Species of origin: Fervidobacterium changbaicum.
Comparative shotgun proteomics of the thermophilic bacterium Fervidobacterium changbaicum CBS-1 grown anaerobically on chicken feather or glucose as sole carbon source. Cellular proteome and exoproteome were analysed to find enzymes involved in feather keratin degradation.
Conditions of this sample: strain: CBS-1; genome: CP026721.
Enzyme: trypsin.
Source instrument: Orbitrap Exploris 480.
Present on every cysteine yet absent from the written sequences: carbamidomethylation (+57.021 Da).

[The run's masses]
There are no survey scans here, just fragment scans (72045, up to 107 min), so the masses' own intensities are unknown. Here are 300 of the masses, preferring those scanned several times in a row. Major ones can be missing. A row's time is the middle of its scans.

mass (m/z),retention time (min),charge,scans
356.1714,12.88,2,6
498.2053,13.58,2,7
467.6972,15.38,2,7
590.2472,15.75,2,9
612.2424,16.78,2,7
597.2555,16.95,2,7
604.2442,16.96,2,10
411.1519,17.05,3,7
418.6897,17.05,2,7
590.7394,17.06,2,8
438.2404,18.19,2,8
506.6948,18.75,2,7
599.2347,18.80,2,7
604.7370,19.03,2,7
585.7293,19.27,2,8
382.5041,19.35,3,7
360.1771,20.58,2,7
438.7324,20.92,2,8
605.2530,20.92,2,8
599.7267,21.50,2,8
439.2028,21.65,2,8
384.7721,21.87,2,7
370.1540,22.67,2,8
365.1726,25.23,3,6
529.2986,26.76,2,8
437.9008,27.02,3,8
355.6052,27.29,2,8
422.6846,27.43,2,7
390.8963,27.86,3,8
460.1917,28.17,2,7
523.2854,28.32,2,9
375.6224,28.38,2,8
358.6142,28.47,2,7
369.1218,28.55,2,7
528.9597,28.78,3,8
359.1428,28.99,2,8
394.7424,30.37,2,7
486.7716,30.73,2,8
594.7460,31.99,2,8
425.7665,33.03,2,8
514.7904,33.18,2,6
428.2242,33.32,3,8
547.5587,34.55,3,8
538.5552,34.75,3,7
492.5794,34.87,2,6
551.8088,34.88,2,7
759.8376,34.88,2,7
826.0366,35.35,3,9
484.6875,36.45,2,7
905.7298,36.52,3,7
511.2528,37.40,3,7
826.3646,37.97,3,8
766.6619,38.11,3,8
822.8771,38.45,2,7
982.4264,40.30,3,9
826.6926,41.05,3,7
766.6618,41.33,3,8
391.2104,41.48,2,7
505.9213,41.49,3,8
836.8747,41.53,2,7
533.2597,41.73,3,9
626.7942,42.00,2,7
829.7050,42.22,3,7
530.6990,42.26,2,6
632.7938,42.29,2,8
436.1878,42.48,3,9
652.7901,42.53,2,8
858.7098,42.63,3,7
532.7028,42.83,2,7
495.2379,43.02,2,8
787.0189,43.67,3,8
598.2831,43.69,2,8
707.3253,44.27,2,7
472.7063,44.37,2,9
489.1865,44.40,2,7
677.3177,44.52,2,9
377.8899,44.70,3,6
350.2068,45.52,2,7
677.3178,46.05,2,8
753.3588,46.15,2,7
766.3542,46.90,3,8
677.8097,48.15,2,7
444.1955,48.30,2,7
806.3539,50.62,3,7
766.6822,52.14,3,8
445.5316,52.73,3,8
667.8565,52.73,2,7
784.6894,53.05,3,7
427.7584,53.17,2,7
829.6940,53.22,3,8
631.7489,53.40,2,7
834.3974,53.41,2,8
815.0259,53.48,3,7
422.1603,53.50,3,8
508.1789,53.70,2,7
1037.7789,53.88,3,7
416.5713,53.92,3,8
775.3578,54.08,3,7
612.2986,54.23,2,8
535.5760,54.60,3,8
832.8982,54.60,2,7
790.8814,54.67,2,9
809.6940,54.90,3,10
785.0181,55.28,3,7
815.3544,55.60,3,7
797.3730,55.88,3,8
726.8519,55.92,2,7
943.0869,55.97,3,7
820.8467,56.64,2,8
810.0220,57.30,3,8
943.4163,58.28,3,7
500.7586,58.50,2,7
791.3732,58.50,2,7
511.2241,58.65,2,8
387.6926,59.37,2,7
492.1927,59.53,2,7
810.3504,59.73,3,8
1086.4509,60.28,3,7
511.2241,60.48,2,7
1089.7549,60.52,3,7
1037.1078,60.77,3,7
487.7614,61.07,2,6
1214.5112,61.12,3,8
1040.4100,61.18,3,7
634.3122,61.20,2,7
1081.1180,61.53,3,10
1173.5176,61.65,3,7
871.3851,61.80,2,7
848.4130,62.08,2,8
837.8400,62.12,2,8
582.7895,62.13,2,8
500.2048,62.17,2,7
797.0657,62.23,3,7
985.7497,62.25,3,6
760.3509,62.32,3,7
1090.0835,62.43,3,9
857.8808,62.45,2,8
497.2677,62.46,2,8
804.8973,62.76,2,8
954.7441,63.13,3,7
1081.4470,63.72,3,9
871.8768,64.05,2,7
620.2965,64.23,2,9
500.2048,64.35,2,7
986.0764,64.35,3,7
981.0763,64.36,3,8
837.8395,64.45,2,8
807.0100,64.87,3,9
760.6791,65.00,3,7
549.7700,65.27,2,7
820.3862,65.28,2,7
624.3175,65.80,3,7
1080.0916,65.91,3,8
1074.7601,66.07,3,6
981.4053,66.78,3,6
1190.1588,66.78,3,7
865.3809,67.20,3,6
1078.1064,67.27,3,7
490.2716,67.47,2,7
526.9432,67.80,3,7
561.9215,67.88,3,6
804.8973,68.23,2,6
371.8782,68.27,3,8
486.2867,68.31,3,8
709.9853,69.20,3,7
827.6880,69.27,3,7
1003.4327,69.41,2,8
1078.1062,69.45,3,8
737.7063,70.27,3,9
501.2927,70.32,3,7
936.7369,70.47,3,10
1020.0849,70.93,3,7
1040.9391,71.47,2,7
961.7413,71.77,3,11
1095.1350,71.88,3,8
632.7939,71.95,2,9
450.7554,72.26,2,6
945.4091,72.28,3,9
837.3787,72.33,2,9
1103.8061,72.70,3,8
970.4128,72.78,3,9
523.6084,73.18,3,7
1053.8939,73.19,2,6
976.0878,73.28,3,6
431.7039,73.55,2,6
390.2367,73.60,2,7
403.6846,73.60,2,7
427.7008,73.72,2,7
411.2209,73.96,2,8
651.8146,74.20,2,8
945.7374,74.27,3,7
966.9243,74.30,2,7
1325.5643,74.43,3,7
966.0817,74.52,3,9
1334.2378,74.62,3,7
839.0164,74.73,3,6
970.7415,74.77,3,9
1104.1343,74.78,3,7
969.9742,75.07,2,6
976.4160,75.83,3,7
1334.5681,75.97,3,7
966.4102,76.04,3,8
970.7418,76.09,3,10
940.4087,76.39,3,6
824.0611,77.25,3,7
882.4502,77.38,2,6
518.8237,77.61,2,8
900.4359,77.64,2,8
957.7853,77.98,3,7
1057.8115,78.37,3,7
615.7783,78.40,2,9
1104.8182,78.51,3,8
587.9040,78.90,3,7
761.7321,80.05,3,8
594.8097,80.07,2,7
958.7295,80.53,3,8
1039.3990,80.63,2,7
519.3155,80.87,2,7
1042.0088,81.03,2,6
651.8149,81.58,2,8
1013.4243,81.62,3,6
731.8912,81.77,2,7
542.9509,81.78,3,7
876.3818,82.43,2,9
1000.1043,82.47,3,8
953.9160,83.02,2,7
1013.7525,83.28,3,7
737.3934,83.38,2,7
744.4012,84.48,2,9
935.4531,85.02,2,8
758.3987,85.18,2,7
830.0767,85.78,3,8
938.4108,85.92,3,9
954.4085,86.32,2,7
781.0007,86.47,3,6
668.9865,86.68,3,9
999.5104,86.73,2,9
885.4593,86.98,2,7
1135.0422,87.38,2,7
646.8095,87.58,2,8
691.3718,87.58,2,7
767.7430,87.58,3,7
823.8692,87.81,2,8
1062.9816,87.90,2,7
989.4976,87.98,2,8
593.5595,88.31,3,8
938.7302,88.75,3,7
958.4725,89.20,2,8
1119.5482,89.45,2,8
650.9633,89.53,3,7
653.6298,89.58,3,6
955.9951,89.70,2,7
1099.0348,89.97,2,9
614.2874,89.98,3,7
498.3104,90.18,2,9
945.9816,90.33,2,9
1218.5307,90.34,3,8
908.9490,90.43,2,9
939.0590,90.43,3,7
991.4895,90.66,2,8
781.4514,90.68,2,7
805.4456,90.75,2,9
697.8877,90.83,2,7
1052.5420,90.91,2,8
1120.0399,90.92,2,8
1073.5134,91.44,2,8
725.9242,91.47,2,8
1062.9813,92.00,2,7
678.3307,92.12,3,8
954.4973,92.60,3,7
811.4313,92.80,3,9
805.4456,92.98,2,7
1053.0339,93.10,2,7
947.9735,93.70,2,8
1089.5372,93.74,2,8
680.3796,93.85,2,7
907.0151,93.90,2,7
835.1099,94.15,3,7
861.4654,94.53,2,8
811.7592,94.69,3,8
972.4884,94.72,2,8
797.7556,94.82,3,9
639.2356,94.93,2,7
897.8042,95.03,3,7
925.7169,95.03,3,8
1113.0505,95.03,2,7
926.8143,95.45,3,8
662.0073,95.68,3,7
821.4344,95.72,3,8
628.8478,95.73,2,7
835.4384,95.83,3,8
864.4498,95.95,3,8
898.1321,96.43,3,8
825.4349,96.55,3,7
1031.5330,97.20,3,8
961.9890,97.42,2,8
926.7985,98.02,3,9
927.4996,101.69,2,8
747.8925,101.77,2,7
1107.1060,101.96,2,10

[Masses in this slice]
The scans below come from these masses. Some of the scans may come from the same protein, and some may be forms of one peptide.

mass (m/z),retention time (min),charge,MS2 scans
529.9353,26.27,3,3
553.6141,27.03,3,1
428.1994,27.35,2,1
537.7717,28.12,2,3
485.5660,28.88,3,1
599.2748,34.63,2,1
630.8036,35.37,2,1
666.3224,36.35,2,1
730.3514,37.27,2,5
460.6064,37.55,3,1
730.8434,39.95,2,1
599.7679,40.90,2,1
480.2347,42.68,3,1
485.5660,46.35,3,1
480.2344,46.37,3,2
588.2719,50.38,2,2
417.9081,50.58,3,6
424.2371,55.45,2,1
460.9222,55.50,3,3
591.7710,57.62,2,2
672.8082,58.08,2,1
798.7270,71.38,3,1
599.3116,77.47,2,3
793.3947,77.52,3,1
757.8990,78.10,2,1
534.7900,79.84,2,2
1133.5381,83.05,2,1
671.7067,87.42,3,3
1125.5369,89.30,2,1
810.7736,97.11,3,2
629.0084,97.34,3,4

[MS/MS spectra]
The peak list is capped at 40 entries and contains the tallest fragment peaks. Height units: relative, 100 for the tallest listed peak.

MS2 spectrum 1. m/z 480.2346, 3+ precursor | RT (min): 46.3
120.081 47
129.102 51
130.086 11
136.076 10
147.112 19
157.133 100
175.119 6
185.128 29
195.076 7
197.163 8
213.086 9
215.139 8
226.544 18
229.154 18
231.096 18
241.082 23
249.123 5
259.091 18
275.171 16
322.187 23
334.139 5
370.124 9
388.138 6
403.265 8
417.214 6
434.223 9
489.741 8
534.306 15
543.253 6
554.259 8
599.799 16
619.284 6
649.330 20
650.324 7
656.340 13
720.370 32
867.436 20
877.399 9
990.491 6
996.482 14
Peaks accounted for: 120.081 [imm F], 129.102 [y(1)-H2O], 130.086 [y(1)-NH3], 147.112 [y(1)], 157.133 [a(2)], 185.128 [b(2)], 231.096 [int EE-CO], 241.082 [int EE-H2O], 259.091 [int EE], 275.171 [y(3)], 334.139 [int FAD], 403.265 [y(4)], 434.223 [y(8)²⁺], 489.741 [y(9)-H2O²⁺], 534.306 [y(5)], 554.259 [y(10)-H2O²⁺], 649.330 [y(6)], 720.370 [y(7)], 867.436 [y(8)], 996.482 [y(9)]
Ranked matches:
- ALEEEFADMKGAK - 99%
Source protein: PLP-dependent aminotransferase family protein (CBS1_01045, A0ABX5QUP2)

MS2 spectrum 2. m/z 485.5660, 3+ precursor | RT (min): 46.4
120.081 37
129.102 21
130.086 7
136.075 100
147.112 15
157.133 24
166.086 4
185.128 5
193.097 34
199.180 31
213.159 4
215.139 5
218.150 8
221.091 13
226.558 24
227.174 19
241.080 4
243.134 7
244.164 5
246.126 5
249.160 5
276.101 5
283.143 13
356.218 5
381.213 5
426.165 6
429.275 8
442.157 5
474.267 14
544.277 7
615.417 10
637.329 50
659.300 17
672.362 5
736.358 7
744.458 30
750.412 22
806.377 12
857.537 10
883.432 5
Relative to scan 1, this peptide measures about 15.99 Da heavier. Shared peaks include that scan's b(2) and y(1). Shifted by that mass: that scan's y(7) to 736.358, y(8) to 883.432.
Peaks accounted for: 120.081 [imm F], 129.102 [y(1)-H2O], 130.086 [y(1)-NH3], 147.112 [y(1)], 157.133 [a(2)], 185.128 [b(2)], 218.150 [y(2)], 672.362 [y(7)-CH4SO], 736.358 [y(7)], 883.432 [y(8)]
Ranked matches:
- ALEEEFADM[Oxidation]KGAK - 90%
Source protein: PLP-dependent aminotransferase family protein (CBS1_01045, A0ABX5QUP2)
Apparently also in the isolation window: YFDYYAK/2 at m/z 485.22, with 381.213 [y(3)], 426.165 [b(3)], 544.277 [y(4)], 659.300 [y(5)]

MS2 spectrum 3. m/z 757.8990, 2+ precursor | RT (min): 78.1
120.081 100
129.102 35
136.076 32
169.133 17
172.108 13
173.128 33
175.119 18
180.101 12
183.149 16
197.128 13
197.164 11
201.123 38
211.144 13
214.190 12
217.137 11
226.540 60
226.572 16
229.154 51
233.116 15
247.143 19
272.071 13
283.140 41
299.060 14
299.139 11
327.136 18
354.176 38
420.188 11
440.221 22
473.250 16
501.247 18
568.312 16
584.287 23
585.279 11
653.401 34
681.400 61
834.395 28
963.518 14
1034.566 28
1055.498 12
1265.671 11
Peaks accounted for: 120.081 [imm F], 136.076 [imm Y], 214.190 [a(2)], 233.116 [y(2)], 283.140 [int PGQ], 354.176 [int PGQA], 440.221 [int IYY], 501.247 [int PGQAF], 568.312 [b(4)], 653.401 [a(5)], 681.400 [b(5)], 834.395 [y(8)], 963.518 [b(8)], 1034.566 [b(9)], 1265.671 [b(11)-NH3]
Ranked matches:
- KIYYIPGQAFTVD - 80%
Source protein: PLP-dependent aminotransferase family protein (CBS1_01045, A0ABX5QUP2), if the peptide is right

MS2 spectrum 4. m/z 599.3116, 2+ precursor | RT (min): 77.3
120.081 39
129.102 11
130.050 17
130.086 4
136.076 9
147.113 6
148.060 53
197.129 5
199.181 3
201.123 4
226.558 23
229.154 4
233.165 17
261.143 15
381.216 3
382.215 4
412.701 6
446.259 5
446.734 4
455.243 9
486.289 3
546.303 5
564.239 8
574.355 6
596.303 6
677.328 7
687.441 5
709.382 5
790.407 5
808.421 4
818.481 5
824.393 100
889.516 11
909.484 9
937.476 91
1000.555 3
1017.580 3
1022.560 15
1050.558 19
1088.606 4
Peaks accounted for: 120.081 [imm F], 130.050 [y(1)-H2O], 136.076 [imm Y], 148.060 [y(1)], 233.165 [a(2)], 261.143 [y(2)], 412.701 [b(6)²⁺], 546.303 [b(4)], 564.239 [int ERYD], 790.407 [y(6)-H2O], 808.421 [y(6)], 824.393 [b(6)], 909.484 [a(7)], 937.476 [b(7)], 1022.560 [a(8)], 1050.558 [b(8)]
Ranked matches:
- FLERYDLLE - 98%
Source protein: PLP-dependent aminotransferase family protein (CBS1_01045, A0ABX5QUP2)

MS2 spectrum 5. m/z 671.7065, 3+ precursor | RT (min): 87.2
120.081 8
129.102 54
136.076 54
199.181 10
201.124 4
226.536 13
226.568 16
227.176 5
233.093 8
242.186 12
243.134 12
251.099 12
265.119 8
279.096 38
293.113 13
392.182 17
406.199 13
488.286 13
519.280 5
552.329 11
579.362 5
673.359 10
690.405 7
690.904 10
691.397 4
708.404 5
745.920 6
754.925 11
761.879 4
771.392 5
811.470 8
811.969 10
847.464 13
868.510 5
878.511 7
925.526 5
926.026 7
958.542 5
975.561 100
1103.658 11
Peaks accounted for: 129.102 [y(1)-H2O], 136.076 [imm Y], 199.181 [int LL-CO], 227.176 [int LL], 242.186 [int LK], 243.134 [int LE], 251.099 [a(2)], 265.119 [int EY-CO], 279.096 [b(2)], 293.113 [int EY], 392.182 [b(3)], 406.199 [int LEY], 488.286 [y(8)²⁺], 519.280 [int LLEY], 552.329 [y(9)²⁺], 579.362 [y(4)], 673.359 [int PGIELY], 690.405 [y(11)²⁺], 690.904 [y(11)²⁺ isotope], 708.404 [y(5)], 745.920 [y(12)-H2O²⁺], 754.925 [y(12)²⁺], 811.470 [y(13)²⁺], 811.969 [y(13)²⁺ isotope], 878.511 [y(7)], 925.526 [y(15)²⁺], 926.026 [y(15)²⁺ isotope], 958.542 [y(8)-NH3], 975.561 [y(8)], 1103.658 [y(9)]
Ranked matches:
- YDLLEYLKPGIELYRK - 99%
Source protein: PLP-dependent aminotransferase family protein (CBS1_01045, A0ABX5QUP2)

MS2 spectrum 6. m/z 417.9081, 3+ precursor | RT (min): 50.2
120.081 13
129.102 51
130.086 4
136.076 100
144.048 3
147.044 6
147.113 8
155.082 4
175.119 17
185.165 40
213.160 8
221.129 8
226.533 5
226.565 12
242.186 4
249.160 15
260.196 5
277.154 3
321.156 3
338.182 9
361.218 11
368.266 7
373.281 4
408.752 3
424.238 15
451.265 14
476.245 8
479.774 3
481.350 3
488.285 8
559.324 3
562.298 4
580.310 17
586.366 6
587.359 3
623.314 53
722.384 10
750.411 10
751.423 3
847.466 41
Peaks accounted for: 136.076 [imm Y], 155.082 [int PG], 175.119 [y(1)], 242.186 [int LK], 249.160 [a(2)], 277.154 [b(2)], 321.156 [y(2)-NH3], 338.182 [y(2)], 424.238 [y(7)²⁺], 451.265 [y(3)], 479.774 [y(8)-NH3²⁺], 488.285 [y(8)²⁺], 559.324 [b(5)], 562.298 [y(4)-H2O], 580.310 [y(4)], 750.411 [y(6)], 847.466 [y(7)]
Ranked matches:
- YLKPGIELYR - 99%
Source protein: PLP-dependent aminotransferase family protein (CBS1_01045, A0ABX5QUP2)

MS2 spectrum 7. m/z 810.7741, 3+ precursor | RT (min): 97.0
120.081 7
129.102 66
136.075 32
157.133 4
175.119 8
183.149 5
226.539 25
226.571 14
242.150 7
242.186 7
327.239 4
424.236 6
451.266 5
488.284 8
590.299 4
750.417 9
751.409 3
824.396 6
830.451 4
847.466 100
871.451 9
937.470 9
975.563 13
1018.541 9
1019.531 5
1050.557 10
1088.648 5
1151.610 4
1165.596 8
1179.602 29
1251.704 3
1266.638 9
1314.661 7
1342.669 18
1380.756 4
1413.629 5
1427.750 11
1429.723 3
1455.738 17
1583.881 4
Relative to scan 6, this peptide measures about 1178.60 Da heavier. Recurring here: scan 6's y(1), y(3), y(6), y(7), y(7)²⁺ and y(8)²⁺. Moved by the same mass: scan 6's b(2) to 1455.738 (b(11) here).
Peaks accounted for: 120.081 [imm F], 136.075 [imm Y], 175.119 [y(1)], 242.186 [int LK], 424.236 [y(7)²⁺], 451.266 [y(3)], 488.284 [y(8)²⁺], 590.299 [b(9)²⁺], 750.417 [y(6)], 824.396 [b(6)], 830.451 [y(7)-NH3], 847.466 [y(7)], 937.470 [b(7)], 975.563 [y(8)], 1050.557 [b(8)], 1088.648 [y(9)], 1151.610 [a(9)], 1179.602 [b(9)], 1251.704 [y(10)], 1342.669 [b(10)], 1380.756 [y(11)], 1427.750 [a(11)], 1455.738 [b(11)]
Ranked matches:
- FLERYDLLEYLKPGIELYR - 99%
Source protein: PLP-dependent aminotransferase family protein (CBS1_01045, A0ABX5QUP2)

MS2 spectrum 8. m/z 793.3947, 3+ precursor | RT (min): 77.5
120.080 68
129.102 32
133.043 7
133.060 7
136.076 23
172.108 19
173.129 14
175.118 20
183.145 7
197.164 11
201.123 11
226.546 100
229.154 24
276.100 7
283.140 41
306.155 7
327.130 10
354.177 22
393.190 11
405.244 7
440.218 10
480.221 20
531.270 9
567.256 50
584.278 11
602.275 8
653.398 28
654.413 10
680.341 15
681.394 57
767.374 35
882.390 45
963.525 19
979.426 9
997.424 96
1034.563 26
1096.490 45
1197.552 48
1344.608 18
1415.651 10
Peaks accounted for: 120.080 [imm F], 136.076 [imm Y], 173.129 [int TV-CO], 175.118 [y(1)], 201.123 [int TV], 283.140 [int PGQ], 306.155 [y(2)], 327.130 [int YY], 354.177 [int PGQA], 393.190 [y(3)], 405.244 [b(3)], 440.218 [int IYY], 480.221 [y(4)], 567.256 [y(5)], 653.398 [a(5)], 680.341 [y(6)], 681.394 [b(5)], 767.374 [y(7)], 882.390 [y(8)], 963.525 [b(8)], 979.426 [y(9)-H2O], 997.424 [y(9)], 1034.563 [b(9)], 1096.490 [y(10)], 1197.552 [y(11)], 1344.608 [y(12)], 1415.651 [y(13)]
Ranked matches:
- KIYYIPGQAFTVDDSISSSMR - 99%
Source protein: PLP-dependent aminotransferase family protein (CBS1_01045, A0ABX5QUP2)

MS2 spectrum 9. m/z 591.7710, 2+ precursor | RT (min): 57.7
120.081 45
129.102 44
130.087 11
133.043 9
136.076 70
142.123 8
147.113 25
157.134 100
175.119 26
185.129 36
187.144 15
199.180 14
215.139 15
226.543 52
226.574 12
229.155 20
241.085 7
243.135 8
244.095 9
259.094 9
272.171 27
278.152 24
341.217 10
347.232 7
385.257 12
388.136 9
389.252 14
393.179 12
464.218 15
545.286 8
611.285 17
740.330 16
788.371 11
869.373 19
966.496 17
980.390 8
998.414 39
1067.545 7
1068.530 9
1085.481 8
Relative to scan 1, this peptide measures about 256.15 Da lighter. The peaks in common include that scan's b(2) and y(1). Moved by the same mass: scan 1's y(5) to 278.152 (y(2) here), y(6) to 393.179 (y(3) here), y(7) to 464.218 (y(4) here), y(8) to 611.285 (y(5) here), y(9) to 740.330 (y(6) here).
Peaks accounted for: 120.081 [imm F], 129.102 [y(1)-H2O], 130.087 [y(1)-NH3], 147.113 [y(1)], 157.134 [a(2)], 185.129 [b(2)], 215.139 [int LE-CO], 243.135 [int LE], 259.094 [int EE], 278.152 [y(2)], 388.136 [int EEE], 393.179 [y(3)], 464.218 [y(4)], 611.285 [y(5)], 740.330 [y(6)], 869.373 [y(7)], 980.390 [y(8)-H2O], 998.414 [y(8)]
Ranked matches:
- ALEEEFADMK - 99%
Source protein: PLP-dependent aminotransferase family protein (CBS1_01045, A0ABX5QUP2)

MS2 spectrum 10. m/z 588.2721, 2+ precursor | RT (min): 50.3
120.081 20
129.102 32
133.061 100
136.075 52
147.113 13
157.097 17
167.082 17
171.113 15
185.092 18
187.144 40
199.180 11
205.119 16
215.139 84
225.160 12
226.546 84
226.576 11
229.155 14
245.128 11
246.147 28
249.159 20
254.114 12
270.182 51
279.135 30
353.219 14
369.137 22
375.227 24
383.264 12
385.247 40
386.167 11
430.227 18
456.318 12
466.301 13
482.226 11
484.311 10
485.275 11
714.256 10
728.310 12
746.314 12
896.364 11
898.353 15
Peaks accounted for: 133.061 [y(1)], 246.147 [y(2)], 254.114 [b(3)-NH3], 369.137 [b(4)-NH3], 386.167 [b(4)], 430.227 [y(4)], 482.226 [b(5)-NH3], 728.310 [b(7)-H2O], 746.314 [b(7)]
Ranked matches:
- QAADLCSPSLN - 85%
Source protein: PLP-dependent aminotransferase family protein (CBS1_01045, A0ABX5QUP2)

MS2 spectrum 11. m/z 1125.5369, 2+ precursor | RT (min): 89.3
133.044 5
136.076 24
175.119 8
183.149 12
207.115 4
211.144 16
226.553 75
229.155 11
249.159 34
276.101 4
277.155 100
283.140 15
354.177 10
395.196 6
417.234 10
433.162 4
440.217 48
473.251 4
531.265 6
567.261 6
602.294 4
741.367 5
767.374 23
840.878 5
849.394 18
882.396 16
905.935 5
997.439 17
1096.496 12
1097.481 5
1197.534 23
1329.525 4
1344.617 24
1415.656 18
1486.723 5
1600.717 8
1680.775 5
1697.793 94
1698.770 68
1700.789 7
Against scan 8, the neutral mass is about 128.10 Da lighter. Recurring here: scan 8's y(5), y(7), y(8), y(9), y(10), y(11), y(12) and y(13).
Peaks accounted for: 136.076 [imm Y], 175.119 [y(1)], 183.149 [int IP-CO], 211.144 [int IP], 249.159 [a(2)], 277.155 [b(2)], 283.140 [int PGQ], 354.177 [int PGQA], 440.217 [b(3)], 567.261 [y(5)], 602.294 [int PGQAFT], 767.374 [y(7)], 840.878 [y(16)-NH3²⁺], 849.394 [y(16)²⁺], 882.396 [y(8)], 905.935 [y(17)²⁺], 997.439 [y(9)], 1096.496 [y(10)], 1197.534 [y(11)], 1344.617 [y(12)], 1415.656 [y(13)], 1600.717 [y(15)], 1680.775 [y(16)-NH3], 1697.793 [y(16)]
Ranked matches:
- IYYIPGQAFTVDDSISSSMR - 99%
Source protein: PLP-dependent aminotransferase family protein (CBS1_01045, A0ABX5QUP2)

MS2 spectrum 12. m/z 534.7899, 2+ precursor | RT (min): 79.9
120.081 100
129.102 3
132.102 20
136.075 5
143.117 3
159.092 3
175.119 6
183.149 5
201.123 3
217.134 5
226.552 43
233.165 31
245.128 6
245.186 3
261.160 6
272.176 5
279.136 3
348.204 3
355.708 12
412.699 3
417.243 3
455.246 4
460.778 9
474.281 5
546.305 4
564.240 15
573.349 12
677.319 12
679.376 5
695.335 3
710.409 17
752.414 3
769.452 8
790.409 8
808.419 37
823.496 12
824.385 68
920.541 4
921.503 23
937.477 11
Against scan 4, this peptide measures about 129.04 Da lighter. Shared peaks include that scan's b(4), b(6), b(6)²⁺ and b(7). Moved by the same mass: scan 4's y(2) to 132.102 (y(1) here), y(6) to 679.376 (y(5) here).
Peaks accounted for: 120.081 [imm F], 132.102 [y(1)], 136.075 [imm Y], 233.165 [a(2)], 245.186 [y(2)], 261.160 [b(2)], 412.699 [b(6)²⁺], 546.305 [b(4)], 564.240 [int ERYD], 679.376 [y(5)], 790.409 [y(6)-H2O], 808.419 [y(6)], 824.385 [b(6)], 921.503 [y(7)], 937.477 [b(7)]
Ranked matches:
- FLERYDLL - 99%
Source protein: PLP-dependent aminotransferase family protein (CBS1_01045, A0ABX5QUP2)

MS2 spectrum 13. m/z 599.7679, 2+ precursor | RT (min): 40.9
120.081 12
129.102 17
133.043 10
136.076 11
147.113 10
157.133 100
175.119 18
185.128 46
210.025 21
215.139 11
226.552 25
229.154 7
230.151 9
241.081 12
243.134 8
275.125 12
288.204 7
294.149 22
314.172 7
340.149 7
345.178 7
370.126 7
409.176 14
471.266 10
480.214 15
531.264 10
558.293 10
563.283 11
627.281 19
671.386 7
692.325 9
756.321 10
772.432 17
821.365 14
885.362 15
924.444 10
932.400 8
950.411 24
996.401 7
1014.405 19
Relative to scan 9, this peptide measures about 15.99 Da heavier. Shared peaks include that scan's b(2) and y(1). Shifted by that mass: that scan's y(2) to 294.149, y(3) to 409.176, y(4) to 480.214, y(5) to 627.281, y(6) to 756.321.
Peaks accounted for: 120.081 [imm F], 129.102 [y(1)-H2O], 147.113 [y(1)], 157.133 [a(2)], 185.128 [b(2)], 215.139 [int LE-CO], 230.151 [y(2)-CH4SO], 243.134 [int LE], 294.149 [y(2)], 314.172 [b(3)], 345.178 [y(3)-CH4SO], 409.176 [y(3)], 480.214 [y(4)], 563.283 [y(5)-CH4SO], 627.281 [y(5)], 692.325 [y(6)-CH4SO], 756.321 [y(6)], 821.365 [y(7)-CH4SO], 885.362 [y(7)], 950.411 [y(8)-CH4SO], 996.401 [y(8)-H2O], 1014.405 [y(8)]
Ranked matches:
- ALEEEFADM[Oxidation]K - 99%
Source protein: PLP-dependent aminotransferase family protein (CBS1_01045, A0ABX5QUP2)

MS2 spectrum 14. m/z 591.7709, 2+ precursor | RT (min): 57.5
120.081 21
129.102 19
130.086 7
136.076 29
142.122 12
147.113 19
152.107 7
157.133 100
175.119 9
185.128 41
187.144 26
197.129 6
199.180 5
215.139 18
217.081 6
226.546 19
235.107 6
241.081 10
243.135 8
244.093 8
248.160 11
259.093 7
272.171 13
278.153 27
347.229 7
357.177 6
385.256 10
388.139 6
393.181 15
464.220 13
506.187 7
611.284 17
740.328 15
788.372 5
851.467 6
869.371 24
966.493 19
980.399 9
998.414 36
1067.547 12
The same precursor as scan 9 and at about the same time. Recurring here: that scan's y(1), y(2), y(3), y(4), y(5), y(6), y(7) and y(8).
Peaks accounted for: 120.081 [imm F], 129.102 [y(1)-H2O], 130.086 [y(1)-NH3], 147.113 [y(1)], 157.133 [a(2)], 185.128 [b(2)], 215.139 [int LE-CO], 241.081 [int EE-H2O], 243.135 [int LE], 259.093 [int EE], 278.153 [y(2)], 393.181 [y(3)], 464.220 [y(4)], 611.284 [y(5)], 740.328 [y(6)], 869.371 [y(7)], 980.399 [y(8)-H2O], 998.414 [y(8)]
Ranked matches:
- ALEEEFADMK - 99%
Source protein: PLP-dependent aminotransferase family protein (CBS1_01045, A0ABX5QUP2)

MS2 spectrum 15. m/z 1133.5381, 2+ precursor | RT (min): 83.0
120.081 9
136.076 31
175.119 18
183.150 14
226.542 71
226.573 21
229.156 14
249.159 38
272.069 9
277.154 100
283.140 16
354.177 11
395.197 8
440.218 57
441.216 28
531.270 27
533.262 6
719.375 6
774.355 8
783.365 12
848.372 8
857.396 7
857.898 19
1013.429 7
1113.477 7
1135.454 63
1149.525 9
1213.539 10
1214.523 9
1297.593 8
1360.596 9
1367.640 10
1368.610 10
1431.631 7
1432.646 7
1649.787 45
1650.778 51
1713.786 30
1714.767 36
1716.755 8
Against scan 11, the neutral mass is about 16.00 Da heavier. Shared peaks include that scan's b(2), b(3) and y(1). Moved by the same mass: that scan's y(7) to 783.365, y(9) to 1013.429, y(11) to 1213.539, y(12) to 1360.596, y(13) to 1431.631.
Peaks accounted for: 120.081 [imm F], 136.076 [imm Y], 175.119 [y(1)], 249.159 [a(2)], 277.154 [b(2)], 283.140 [int PGQ], 354.177 [int PGQA], 440.218 [b(3)], 783.365 [y(7)], 848.372 [y(16)-H2O²⁺], 857.396 [y(16)²⁺], 1013.429 [y(9)], 1213.539 [y(11)], 1360.596 [y(12)], 1367.640 [y(13)-CH4SO], 1431.631 [y(13)], 1432.646 [y(13) isotope], 1649.787 [y(16)-CH4SO], 1650.778 [y(16)-CH4SO isotope], 1713.786 [y(16)]
Ranked matches:
- IYYIPGQAFTVDDSISSSM[Oxidation]R - 90%
Source protein: PLP-dependent aminotransferase family protein (CBS1_01045, A0ABX5QUP2)

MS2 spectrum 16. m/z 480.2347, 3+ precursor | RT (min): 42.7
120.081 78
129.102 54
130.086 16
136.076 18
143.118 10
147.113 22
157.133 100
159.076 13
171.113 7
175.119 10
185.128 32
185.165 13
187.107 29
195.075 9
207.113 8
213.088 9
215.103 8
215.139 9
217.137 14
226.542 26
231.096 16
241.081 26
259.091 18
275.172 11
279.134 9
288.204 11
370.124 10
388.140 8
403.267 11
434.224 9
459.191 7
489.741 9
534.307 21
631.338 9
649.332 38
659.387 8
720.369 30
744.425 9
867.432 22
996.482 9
The same precursor as scan 1, but 4 min earlier. Recurring here: scan 1's y(3), y(4), y(5), y(6), y(7), y(8), y(8)²⁺ and y(9).
Peaks accounted for: 120.081 [imm F], 129.102 [y(1)-H2O], 130.086 [y(1)-NH3], 147.113 [y(1)], 157.133 [a(2)], 185.128 [b(2)], 231.096 [int EE-CO], 241.081 [int EE-H2O], 259.091 [int EE], 275.172 [y(3)], 403.267 [y(4)], 434.224 [y(8)²⁺], 489.741 [y(9)-H2O²⁺], 534.307 [y(5)], 649.332 [y(6)], 720.369 [y(7)], 867.432 [y(8)], 996.482 [y(9)]
Ranked matches:
- ALEEEFADMKGAK - 99%
Source protein: PLP-dependent aminotransferase family protein (CBS1_01045, A0ABX5QUP2)

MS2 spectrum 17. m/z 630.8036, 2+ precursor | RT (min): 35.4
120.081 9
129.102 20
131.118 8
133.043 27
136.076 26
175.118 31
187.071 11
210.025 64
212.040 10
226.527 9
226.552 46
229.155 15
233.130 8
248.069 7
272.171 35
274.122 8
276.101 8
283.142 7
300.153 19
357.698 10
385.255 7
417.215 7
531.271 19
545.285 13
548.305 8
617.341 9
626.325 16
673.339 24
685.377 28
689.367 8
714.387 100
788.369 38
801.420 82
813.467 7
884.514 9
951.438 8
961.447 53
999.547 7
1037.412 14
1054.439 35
Peaks accounted for: 133.043 [imm C(cam)], 175.118 [y(1)], 187.071 [b(2)], 300.153 [b(3)], 357.698 [y(6)²⁺], 417.215 [y(3)], 617.341 [y(5)], 714.387 [y(6)], 801.420 [y(7)], 961.447 [y(8)]
Ranked matches:
- ADLCSPSLNQR - 99%
Source protein: PLP-dependent aminotransferase family protein (CBS1_01045, A0ABX5QUP2)

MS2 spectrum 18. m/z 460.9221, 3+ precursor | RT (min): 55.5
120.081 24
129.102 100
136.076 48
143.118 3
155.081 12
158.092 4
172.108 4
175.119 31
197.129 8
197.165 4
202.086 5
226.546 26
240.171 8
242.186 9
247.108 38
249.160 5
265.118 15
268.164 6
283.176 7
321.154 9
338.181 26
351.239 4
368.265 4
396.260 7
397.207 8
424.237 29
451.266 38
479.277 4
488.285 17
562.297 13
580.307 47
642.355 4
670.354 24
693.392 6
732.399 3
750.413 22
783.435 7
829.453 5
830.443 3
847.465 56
Against scan 6, this peptide measures about 129.04 Da heavier. Shared peaks include that scan's y(1), y(2), y(3), y(4), y(6), y(7), y(7)²⁺ and y(8)²⁺.
Peaks accounted for: 136.076 [imm Y], 155.081 [int PG], 158.092 [y(1)-NH3], 175.119 [y(1)], 242.186 [int LK], 265.118 [a(2)], 268.164 [int PGI], 283.176 [int KPG], 321.154 [y(2)-NH3], 338.181 [y(2)], 396.260 [int LKPG], 397.207 [int PGIE], 424.237 [y(7)²⁺], 451.266 [y(3)], 479.277 [y(8)-H2O²⁺], 488.285 [y(8)²⁺], 562.297 [y(4)-H2O], 580.307 [y(4)], 670.354 [b(6)-H2O], 693.392 [y(5)], 732.399 [y(6)-H2O], 750.413 [y(6)], 783.435 [b(7)-H2O], 829.453 [y(7)-H2O], 830.443 [y(7)-NH3], 847.465 [y(7)]
Ranked matches:
- EYLKPGIELYR - 99%
Source protein: PLP-dependent aminotransferase family protein (CBS1_01045, A0ABX5QUP2)

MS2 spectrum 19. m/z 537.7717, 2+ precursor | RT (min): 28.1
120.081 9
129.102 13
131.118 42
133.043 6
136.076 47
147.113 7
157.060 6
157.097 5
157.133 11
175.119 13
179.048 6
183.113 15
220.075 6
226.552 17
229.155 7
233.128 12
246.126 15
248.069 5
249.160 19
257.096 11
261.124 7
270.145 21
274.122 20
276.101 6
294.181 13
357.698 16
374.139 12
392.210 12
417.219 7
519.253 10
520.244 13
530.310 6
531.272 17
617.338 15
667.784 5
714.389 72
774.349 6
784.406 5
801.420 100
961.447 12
Relative to scan 17, this peptide measures about 186.06 Da lighter. Shared peaks include scan 17's y(1), y(3), y(5), y(6), y(6)²⁺, y(7) and y(8).
Peaks accounted for: 133.043 [imm C(cam)], 175.119 [y(1)], 220.075 [int CS-CO], 246.126 [a(2)], 248.069 [int CS], 274.122 [b(2)], 357.698 [y(6)²⁺], 392.210 [y(7)-H2O²⁺], 417.219 [y(3)], 530.310 [y(4)], 617.338 [y(5)], 714.389 [y(6)], 801.420 [y(7)], 961.447 [y(8)]
Ranked matches:
- LCSPSLNQR - 99%
Source protein: PLP-dependent aminotransferase family protein (CBS1_01045, A0ABX5QUP2)

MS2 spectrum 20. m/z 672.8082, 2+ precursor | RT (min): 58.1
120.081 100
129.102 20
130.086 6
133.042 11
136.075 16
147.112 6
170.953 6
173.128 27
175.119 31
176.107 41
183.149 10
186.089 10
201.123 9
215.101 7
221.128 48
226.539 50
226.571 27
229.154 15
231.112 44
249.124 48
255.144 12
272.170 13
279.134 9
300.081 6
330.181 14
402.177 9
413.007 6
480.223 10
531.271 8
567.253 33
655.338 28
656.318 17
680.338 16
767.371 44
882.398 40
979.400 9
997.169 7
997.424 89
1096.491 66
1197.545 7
Relative to scan 11, the neutral mass is about 905.46 Da lighter. Recurring here: scan 11's y(1), y(5), y(7), y(8), y(9), y(10) and y(11).
Peaks accounted for: 120.081 [imm F], 173.128 [int TV-CO], 175.119 [y(1)], 201.123 [int TV], 215.101 [int VD], 221.128 [a(2)], 231.112 [b(2)-H2O], 249.124 [b(2)], 330.181 [b(3)-H2O], 480.223 [y(4)], 567.253 [y(5)], 680.338 [y(6)], 767.371 [y(7)], 882.398 [y(8)], 997.424 [y(9)], 1096.491 [y(10)], 1197.545 [y(11)]
Ranked matches:
- FTVDDSISSSMR - 99%
Source protein: PLP-dependent aminotransferase family protein (CBS1_01045, A0ABX5QUP2)

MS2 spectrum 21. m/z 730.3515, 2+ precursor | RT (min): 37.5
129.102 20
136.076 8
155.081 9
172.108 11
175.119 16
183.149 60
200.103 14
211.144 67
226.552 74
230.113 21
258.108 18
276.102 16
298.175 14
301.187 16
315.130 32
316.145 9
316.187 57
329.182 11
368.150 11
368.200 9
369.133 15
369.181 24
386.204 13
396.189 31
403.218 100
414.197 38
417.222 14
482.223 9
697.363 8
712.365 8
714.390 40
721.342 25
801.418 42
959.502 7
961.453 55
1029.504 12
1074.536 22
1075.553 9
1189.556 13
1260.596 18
Relative to scan 17, the neutral mass is about 199.10 Da heavier. The peaks in common include that scan's y(1), y(3), y(6), y(7) and y(8).
Peaks accounted for: 172.108 [a(2)], 175.119 [y(1)], 200.103 [b(2)], 258.108 [int AAD], 298.175 [int PSL], 368.150 [b(4)-H2O], 417.222 [y(3)], 482.223 [b(5)-NH3], 697.363 [y(6)-NH3], 714.390 [y(6)], 721.342 [precursor-H2O²⁺], 801.418 [y(7)], 961.453 [y(8)], 1074.536 [y(9)], 1189.556 [y(10)], 1260.596 [y(11)]
Ranked matches:
- QAADLCSPSLNQR - 99%
Source protein: PLP-dependent aminotransferase family protein (CBS1_01045, A0ABX5QUP2)

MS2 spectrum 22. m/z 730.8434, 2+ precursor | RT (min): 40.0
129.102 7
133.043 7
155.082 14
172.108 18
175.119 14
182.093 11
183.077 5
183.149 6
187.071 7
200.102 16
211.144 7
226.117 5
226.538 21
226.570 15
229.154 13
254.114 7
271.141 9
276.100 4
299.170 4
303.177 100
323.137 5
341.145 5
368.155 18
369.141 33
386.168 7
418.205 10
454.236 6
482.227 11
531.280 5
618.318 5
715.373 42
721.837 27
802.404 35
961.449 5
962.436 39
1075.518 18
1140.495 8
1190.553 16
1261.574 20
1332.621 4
Against scan 21, this peptide measures about 0.98 Da heavier. Shared peaks include that scan's b(2) and y(1). Shifted by that mass: that scan's y(3) to 418.205, y(6) to 715.373, y(7) to 802.404, y(8) to 962.436, y(9) to 1075.518.
Peaks accounted for: 133.043 [imm C(cam)], 172.108 [a(2)], 175.119 [y(1)], 182.093 [b(2)-H2O], 183.077 [b(2)-NH3], 187.071 [int AD], 200.102 [b(2)], 254.114 [b(3)-NH3], 271.141 [b(3)], 303.177 [y(2)], 368.155 [b(4)-H2O], 369.141 [b(4)-NH3], 386.168 [b(4)], 418.205 [y(3)], 482.227 [b(5)-NH3], 618.318 [y(5)], 715.373 [y(6)], 721.837 [precursor-H2O²⁺], 802.404 [y(7)], 962.436 [y(8)], 1075.518 [y(9)], 1140.495 [b(11)-H2O], 1190.553 [y(10)], 1261.574 [y(11)], 1332.621 [y(12)]
Ranked matches:
- QAADLCSPSLN[Deamidated]QR - 98%
Source protein: PLP-dependent aminotransferase family protein (CBS1_01045, A0ABX5QUP2)

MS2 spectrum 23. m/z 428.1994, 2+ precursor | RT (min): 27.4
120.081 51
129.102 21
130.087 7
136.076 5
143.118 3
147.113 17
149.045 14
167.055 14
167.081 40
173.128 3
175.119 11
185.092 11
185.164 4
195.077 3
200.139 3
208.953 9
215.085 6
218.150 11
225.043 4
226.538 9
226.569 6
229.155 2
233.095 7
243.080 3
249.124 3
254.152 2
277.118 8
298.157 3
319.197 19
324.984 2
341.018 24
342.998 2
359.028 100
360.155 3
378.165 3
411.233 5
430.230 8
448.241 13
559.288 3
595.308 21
Peaks accounted for: 120.081 [imm F], 129.102 [y(1)-H2O], 130.087 [y(1)-NH3], 147.113 [y(1)], 200.139 [y(2)-H2O], 218.150 [y(2)], 233.095 [a(2)], 243.080 [b(2)-H2O], 298.157 [y(5)²⁺], 319.197 [y(3)], 360.155 [int FET-H2O], 378.165 [int FET], 430.230 [y(4)-H2O], 448.241 [y(4)], 595.308 [y(5)]
Ranked matches:
- EMFETAK - 99%
Source protein: PLP-dependent aminotransferase family protein (CBS1_01045, A0ABX5QUP2)

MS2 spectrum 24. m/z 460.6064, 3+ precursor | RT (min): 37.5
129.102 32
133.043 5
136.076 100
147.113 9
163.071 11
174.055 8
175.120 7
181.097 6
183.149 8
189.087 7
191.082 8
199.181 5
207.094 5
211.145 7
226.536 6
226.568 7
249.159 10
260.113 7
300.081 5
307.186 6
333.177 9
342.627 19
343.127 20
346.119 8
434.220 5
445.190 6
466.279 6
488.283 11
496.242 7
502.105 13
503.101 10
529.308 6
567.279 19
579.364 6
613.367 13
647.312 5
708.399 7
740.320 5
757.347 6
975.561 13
Against scan 6, the neutral mass is about 128.09 Da heavier. Moved by the same mass, divided by the ion's charge: that scan's y(2) to 466.279 (y(3) here), y(3) to 579.364 (y(4) here), y(4) to 708.399 (y(5) here), y(7) to 975.561 (y(8) here), y(7)²⁺ to 488.283 (y(8)²⁺ here).
Peaks accounted for: 129.102 [y(1)-H2O], 136.076 [imm Y], 147.113 [y(1)], 249.159 [a(2)], 466.279 [y(3)], 488.283 [y(8)²⁺], 579.364 [y(4)], 708.399 [y(5)], 975.561 [y(8)]
Ranked matches:
- YLKPGIELYRK - 85%
Source protein: PLP-dependent aminotransferase family protein (CBS1_01045, A0ABX5QUP2)

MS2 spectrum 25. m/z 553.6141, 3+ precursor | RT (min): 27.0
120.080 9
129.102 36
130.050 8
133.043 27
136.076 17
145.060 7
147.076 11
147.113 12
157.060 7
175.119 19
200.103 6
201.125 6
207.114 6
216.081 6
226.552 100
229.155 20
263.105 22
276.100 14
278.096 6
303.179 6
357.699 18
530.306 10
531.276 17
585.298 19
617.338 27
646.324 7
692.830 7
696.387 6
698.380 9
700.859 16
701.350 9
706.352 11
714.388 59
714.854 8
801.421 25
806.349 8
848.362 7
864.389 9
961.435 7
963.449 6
Against scan 21, this peptide measures about 199.13 Da heavier. The peaks in common include scan 21's y(1), y(6) and y(7).
Peaks accounted for: 133.043 [imm C(cam)], 175.119 [y(1)], 303.179 [y(2)], 357.699 [y(6)²⁺], 530.306 [y(4)], 585.298 [b(6)], 617.338 [y(5)], 696.387 [y(6)-H2O], 698.380 [b(7)], 714.388 [y(6)], 801.421 [y(7)]
Ranked matches:
- AKQAADLCSPSLNQR - 99%
Source protein: PLP-dependent aminotransferase family protein (CBS1_01045, A0ABX5QUP2)

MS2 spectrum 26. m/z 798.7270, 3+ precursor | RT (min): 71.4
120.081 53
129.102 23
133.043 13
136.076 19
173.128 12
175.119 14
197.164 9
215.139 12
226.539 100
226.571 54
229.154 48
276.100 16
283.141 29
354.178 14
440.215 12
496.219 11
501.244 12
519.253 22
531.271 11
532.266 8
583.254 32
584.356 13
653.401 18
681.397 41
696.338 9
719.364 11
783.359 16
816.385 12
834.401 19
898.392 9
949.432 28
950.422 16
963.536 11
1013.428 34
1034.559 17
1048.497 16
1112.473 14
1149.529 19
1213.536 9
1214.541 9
Relative to scan 8, this peptide measures about 16.00 Da heavier. The peaks in common include that scan's b(5), b(8), b(9) and y(1). Shifted by that mass: that scan's y(4) to 496.219, y(5) to 583.254, y(6) to 696.338, y(7) to 783.359, y(8) to 898.392.
Peaks accounted for: 120.081 [imm F], 136.076 [imm Y], 175.119 [y(1)], 283.141 [int PGQ], 354.178 [int PGQA], 440.215 [int IYY], 496.219 [y(4)], 501.244 [int PGQAF], 519.253 [y(5)-CH4SO], 583.254 [y(5)], 653.401 [a(5)], 681.397 [b(5)], 696.338 [y(6)], 719.364 [y(7)-CH4SO], 783.359 [y(7)], 834.401 [y(8)-CH4SO], 898.392 [y(8)], 963.536 [b(8)], 1013.428 [y(9)], 1034.559 [b(9)], 1048.497 [y(10)-CH4SO], 1112.473 [y(10)], 1213.536 [y(11)], 1214.541 [y(11) isotope]
Ranked matches:
- KIYYIPGQAFTVDDSISSSM[Oxidation]R - 99%
Source protein: PLP-dependent aminotransferase family protein (CBS1_01045, A0ABX5QUP2)

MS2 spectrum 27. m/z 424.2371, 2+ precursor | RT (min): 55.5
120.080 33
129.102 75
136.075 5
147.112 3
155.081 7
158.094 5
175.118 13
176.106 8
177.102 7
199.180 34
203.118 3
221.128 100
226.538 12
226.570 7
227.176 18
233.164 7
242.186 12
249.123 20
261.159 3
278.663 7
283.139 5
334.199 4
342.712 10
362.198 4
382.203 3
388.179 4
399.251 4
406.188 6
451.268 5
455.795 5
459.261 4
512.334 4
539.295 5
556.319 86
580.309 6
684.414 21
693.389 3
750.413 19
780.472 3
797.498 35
Against scan 6, the neutral mass is about 404.24 Da lighter. The peaks in common include that scan's y(1), y(3), y(4) and y(6). Moved by the same mass: that scan's b(5) to 155.081 (b(2) here).
Peaks accounted for: 136.075 [imm Y], 155.081 [b(2)], 158.094 [y(1)-NH3], 175.118 [y(1)], 451.268 [y(3)], 580.309 [y(4)], 693.389 [y(5)], 750.413 [y(6)]
Ranked matches:
- PGIELYR - 85%
Source protein: PLP-dependent aminotransferase family protein (CBS1_01045, A0ABX5QUP2)

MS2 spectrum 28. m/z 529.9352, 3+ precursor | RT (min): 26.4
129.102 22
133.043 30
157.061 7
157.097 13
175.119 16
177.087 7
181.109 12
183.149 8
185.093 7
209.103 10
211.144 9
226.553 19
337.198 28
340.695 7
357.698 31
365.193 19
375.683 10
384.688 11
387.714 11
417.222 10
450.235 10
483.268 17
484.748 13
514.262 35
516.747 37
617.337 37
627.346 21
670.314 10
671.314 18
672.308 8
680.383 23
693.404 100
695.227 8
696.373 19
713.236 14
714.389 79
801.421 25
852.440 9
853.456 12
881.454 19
Relative to scan 25, this peptide measures about 71.04 Da lighter. The peaks in common include that scan's y(1), y(5), y(6), y(6)²⁺ and y(7). Moved by the same mass: scan 25's b(6) to 514.262 (b(5) here), b(7) to 627.346 (b(6) here).
Peaks accounted for: 133.043 [imm C(cam)], 175.119 [y(1)], 357.698 [y(6)²⁺], 417.222 [y(3)], 514.262 [b(5)], 617.337 [y(5)], 627.346 [b(6)], 696.373 [y(6)-H2O], 714.389 [y(6)], 801.421 [y(7)]
Ranked matches:
- KQAADLCSPSLNQR - 99%
Source protein: PLP-dependent aminotransferase family protein (CBS1_01045, A0ABX5QUP2)

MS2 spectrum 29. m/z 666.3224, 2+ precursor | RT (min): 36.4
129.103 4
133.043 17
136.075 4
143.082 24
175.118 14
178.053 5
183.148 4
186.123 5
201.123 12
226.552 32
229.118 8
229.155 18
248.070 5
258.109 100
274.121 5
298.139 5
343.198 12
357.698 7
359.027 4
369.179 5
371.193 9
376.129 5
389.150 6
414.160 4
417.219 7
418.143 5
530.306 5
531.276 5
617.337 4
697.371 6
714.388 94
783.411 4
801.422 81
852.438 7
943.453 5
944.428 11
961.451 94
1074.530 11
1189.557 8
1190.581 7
Compared with scan 17, the neutral mass is about 71.04 Da heavier. Shared peaks include scan 17's y(1), y(3), y(5), y(6), y(6)²⁺, y(7) and y(8). Moved by the same mass: that scan's b(2) to 258.109 (b(3) here), b(3) to 371.193 (b(4) here).
Peaks accounted for: 133.043 [imm C(cam)], 143.082 [b(2)], 175.118 [y(1)], 201.123 [int SL], 229.118 [int DL], 248.070 [int CS], 258.109 [b(3)], 274.121 [int LC], 343.198 [a(4)], 357.698 [y(6)²⁺], 371.193 [b(4)], 389.150 [int DLC], 417.219 [y(3)], 530.306 [y(4)], 617.337 [y(5)], 714.388 [y(6)], 783.411 [y(7)-H2O], 801.422 [y(7)], 944.428 [y(8)-NH3], 961.451 [y(8)], 1074.530 [y(9)], 1189.557 [y(10)]
Ranked matches:
- AADLCSPSLNQR - 99%
Source protein: PLP-dependent aminotransferase family protein (CBS1_01045, A0ABX5QUP2)

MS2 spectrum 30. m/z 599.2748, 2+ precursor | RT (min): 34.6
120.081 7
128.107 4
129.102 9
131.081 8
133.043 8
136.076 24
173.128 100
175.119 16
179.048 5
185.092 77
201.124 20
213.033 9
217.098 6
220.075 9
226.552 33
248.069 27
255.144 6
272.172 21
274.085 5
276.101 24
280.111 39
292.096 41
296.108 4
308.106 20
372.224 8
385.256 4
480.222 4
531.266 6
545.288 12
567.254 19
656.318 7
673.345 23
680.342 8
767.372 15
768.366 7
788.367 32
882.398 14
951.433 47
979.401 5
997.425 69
Against scan 20, this peptide measures about 147.07 Da lighter. Shared peaks include that scan's y(1), y(4), y(5), y(6), y(7), y(8) and y(9).
Peaks accounted for: 173.128 [a(2)], 175.119 [y(1)], 201.124 [b(2)], 480.222 [y(4)], 567.254 [y(5)], 680.342 [y(6)], 767.372 [y(7)], 882.398 [y(8)], 997.425 [y(9)]
Ranked matches:
- TVDDSISSSMR - 99%
Source protein: PLP-dependent aminotransferase family protein (CBS1_01045, A0ABX5QUP2)

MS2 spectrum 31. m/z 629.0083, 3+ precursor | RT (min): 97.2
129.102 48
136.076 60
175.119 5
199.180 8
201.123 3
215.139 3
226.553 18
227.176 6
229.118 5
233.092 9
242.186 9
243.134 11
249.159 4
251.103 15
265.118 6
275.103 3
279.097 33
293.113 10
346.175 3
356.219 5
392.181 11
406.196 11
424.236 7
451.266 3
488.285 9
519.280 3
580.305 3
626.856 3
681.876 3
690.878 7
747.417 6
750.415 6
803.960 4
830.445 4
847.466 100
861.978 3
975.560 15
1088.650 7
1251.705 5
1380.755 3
Relative to scan 5, the neutral mass is about 128.09 Da lighter. The peaks in common include scan 5's b(2) and b(3). Shifted by that mass, divided by the ion's charge: that scan's y(4) to 451.266 (y(3) here), y(5) to 580.305 (y(4) here), y(7) to 750.415 (y(6) here), y(8) to 847.466 (y(7) here), y(8)²⁺ to 424.236 (y(7)²⁺ here).
Peaks accounted for: 136.076 [imm Y], 175.119 [y(1)], 199.180 [int LL-CO], 201.123 [int DL-CO], 215.139 [int LE-CO], 227.176 [int LL], 229.118 [int DL], 242.186 [int LK], 243.134 [int LE], 251.103 [a(2)], 265.118 [int EY-CO], 275.103 [int EY-H2O], 279.097 [b(2)], 293.113 [int EY], 356.219 [int LLE], 392.181 [b(3)], 406.196 [int LEY], 424.236 [y(7)²⁺], 451.266 [y(3)], 488.285 [y(8)²⁺], 519.280 [int LLEY], 580.305 [y(4)], 681.876 [y(11)-H2O²⁺], 690.878 [y(11)²⁺], 747.417 [y(12)²⁺], 750.415 [y(6)], 803.960 [y(13)²⁺], 830.445 [y(7)-NH3], 847.466 [y(7)], 975.560 [y(8)], 1088.650 [y(9)], 1251.705 [y(10)], 1380.755 [y(11)]
Ranked matches:
- YDLLEYLKPGIELYR - 99%
Source protein: PLP-dependent aminotransferase family protein (CBS1_01045, A0ABX5QUP2)

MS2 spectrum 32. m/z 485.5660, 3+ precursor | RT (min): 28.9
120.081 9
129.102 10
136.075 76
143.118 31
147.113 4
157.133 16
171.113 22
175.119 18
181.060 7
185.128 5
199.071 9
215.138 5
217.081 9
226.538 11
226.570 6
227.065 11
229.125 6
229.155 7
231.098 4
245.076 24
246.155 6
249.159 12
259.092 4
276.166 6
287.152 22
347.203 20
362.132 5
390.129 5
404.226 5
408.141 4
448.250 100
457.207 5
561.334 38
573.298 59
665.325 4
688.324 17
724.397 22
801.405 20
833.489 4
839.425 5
Compared with scan 16, this peptide measures about 15.99 Da heavier. Recurring here: that scan's b(2) and y(1). Moved by the same mass: scan 16's y(6) to 665.325.
Peaks accounted for: 120.081 [imm F], 129.102 [y(1)-H2O], 147.113 [y(1)], 157.133 [a(2)], 185.128 [b(2)], 665.325 [y(6)]
Ranked matches:
- ALEEEFADM[Oxidation]KGAK - 90%
Source protein: PLP-dependent aminotransferase family protein (CBS1_01045, A0ABX5QUP2)
Apparently also in the isolation window: EDYITTAR/2 at m/z 484.74, with 175.119 [y(1)], 245.076 [b(2)], 246.155 [y(2)], 347.203 [y(3)], 408.141 [b(3)], 448.250 [y(4)], 561.334 [y(5)], 724.397 [y(6)], 839.425 [y(7)]

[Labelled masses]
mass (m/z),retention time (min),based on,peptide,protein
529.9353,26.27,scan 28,KQAADLCSPSLNQR,PLP-dependent aminotransferase family protein (A0ABX5QUP2)
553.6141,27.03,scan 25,AKQAADLCSPSLNQR,PLP-dependent aminotransferase family protein (A0ABX5QUP2)
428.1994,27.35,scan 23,EMFETAK,PLP-dependent aminotransferase family protein (A0ABX5QUP2)
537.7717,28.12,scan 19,LCSPSLNQR,PLP-dependent aminotransferase family protein (A0ABX5QUP2)
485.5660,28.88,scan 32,ALEEEFADM[Oxidation]KGAK,PLP-dependent aminotransferase family protein (A0ABX5QUP2)
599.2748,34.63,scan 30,TVDDSISSSMR,PLP-dependent aminotransferase family protein (A0ABX5QUP2)
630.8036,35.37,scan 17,ADLCSPSLNQR,PLP-dependent aminotransferase family protein (A0ABX5QUP2)
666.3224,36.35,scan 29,AADLCSPSLNQR,PLP-dependent aminotransferase family protein (A0ABX5QUP2)
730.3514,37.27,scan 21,QAADLCSPSLNQR,PLP-dependent aminotransferase family protein (A0ABX5QUP2)
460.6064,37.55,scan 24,YLKPGIELYRK,PLP-dependent aminotransferase family protein (A0ABX5QUP2)
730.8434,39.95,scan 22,QAADLCSPSLN[Deamidated]QR,PLP-dependent aminotransferase family protein (A0ABX5QUP2)
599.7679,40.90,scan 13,ALEEEFADM[Oxidation]K,PLP-dependent aminotransferase family protein (A0ABX5QUP2)
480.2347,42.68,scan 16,ALEEEFADMKGAK,PLP-dependent aminotransferase family protein (A0ABX5QUP2)
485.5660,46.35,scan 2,ALEEEFADM[Oxidation]KGAK,PLP-dependent aminotransferase family protein (A0ABX5QUP2)
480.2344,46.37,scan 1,ALEEEFADMKGAK,PLP-dependent aminotransferase family protein (A0ABX5QUP2)
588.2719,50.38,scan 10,QAADLCSPSLN,PLP-dependent aminotransferase family protein (A0ABX5QUP2)
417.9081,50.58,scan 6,YLKPGIELYR,PLP-dependent aminotransferase family protein (A0ABX5QUP2)
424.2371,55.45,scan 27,PGIELYR,PLP-dependent aminotransferase family protein (A0ABX5QUP2)
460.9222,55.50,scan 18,EYLKPGIELYR,PLP-dependent aminotransferase family protein (A0ABX5QUP2)
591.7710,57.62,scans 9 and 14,ALEEEFADMK,PLP-dependent aminotransferase family protein (A0ABX5QUP2)
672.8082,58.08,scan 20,FTVDDSISSSMR,PLP-dependent aminotransferase family protein (A0ABX5QUP2)
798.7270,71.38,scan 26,KIYYIPGQAFTVDDSISSSM[Oxidation]R,PLP-dependent aminotransferase family protein (A0ABX5QUP2)
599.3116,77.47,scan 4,FLERYDLLE,PLP-dependent aminotransferase family protein (A0ABX5QUP2)
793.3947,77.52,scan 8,KIYYIPGQAFTVDDSISSSMR,PLP-dependent aminotransferase family protein (A0ABX5QUP2)
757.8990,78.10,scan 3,KIYYIPGQAFTVD (uncertain),"PLP-dependent aminotransferase family protein (A0ABX5QUP2), if the peptide is right"
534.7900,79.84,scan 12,FLERYDLL,PLP-dependent aminotransferase family protein (A0ABX5QUP2)
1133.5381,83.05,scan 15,IYYIPGQAFTVDDSISSSM[Oxidation]R,PLP-dependent aminotransferase family protein (A0ABX5QUP2)
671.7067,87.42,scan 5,YDLLEYLKPGIELYRK,PLP-dependent aminotransferase family protein (A0ABX5QUP2)
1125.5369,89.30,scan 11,IYYIPGQAFTVDDSISSSMR,PLP-dependent aminotransferase family protein (A0ABX5QUP2)
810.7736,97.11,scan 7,FLERYDLLEYLKPGIELYR,PLP-dependent aminotransferase family protein (A0ABX5QUP2)
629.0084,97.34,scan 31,YDLLEYLKPGIELYR,PLP-dependent aminotransferase family protein (A0ABX5QUP2)

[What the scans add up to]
- Scans 1, 2, 4, 5, 6, 7, 8, 9, 10, 11, 12, 13, 14, 15, 16, 17, 18, 19, 20, 21, 22, 23, 24, 25, 26, 27, 28, 29, 30, 31 and 32: 23 peptides of PLP-dependent aminotransferase family protein (CBS1_01045, A0ABX5QUP2). These scans cover residues 270-284, 289-308, 316-328, 350-356 and 359-379 of its 411 residues. Scan 3 may belong here too.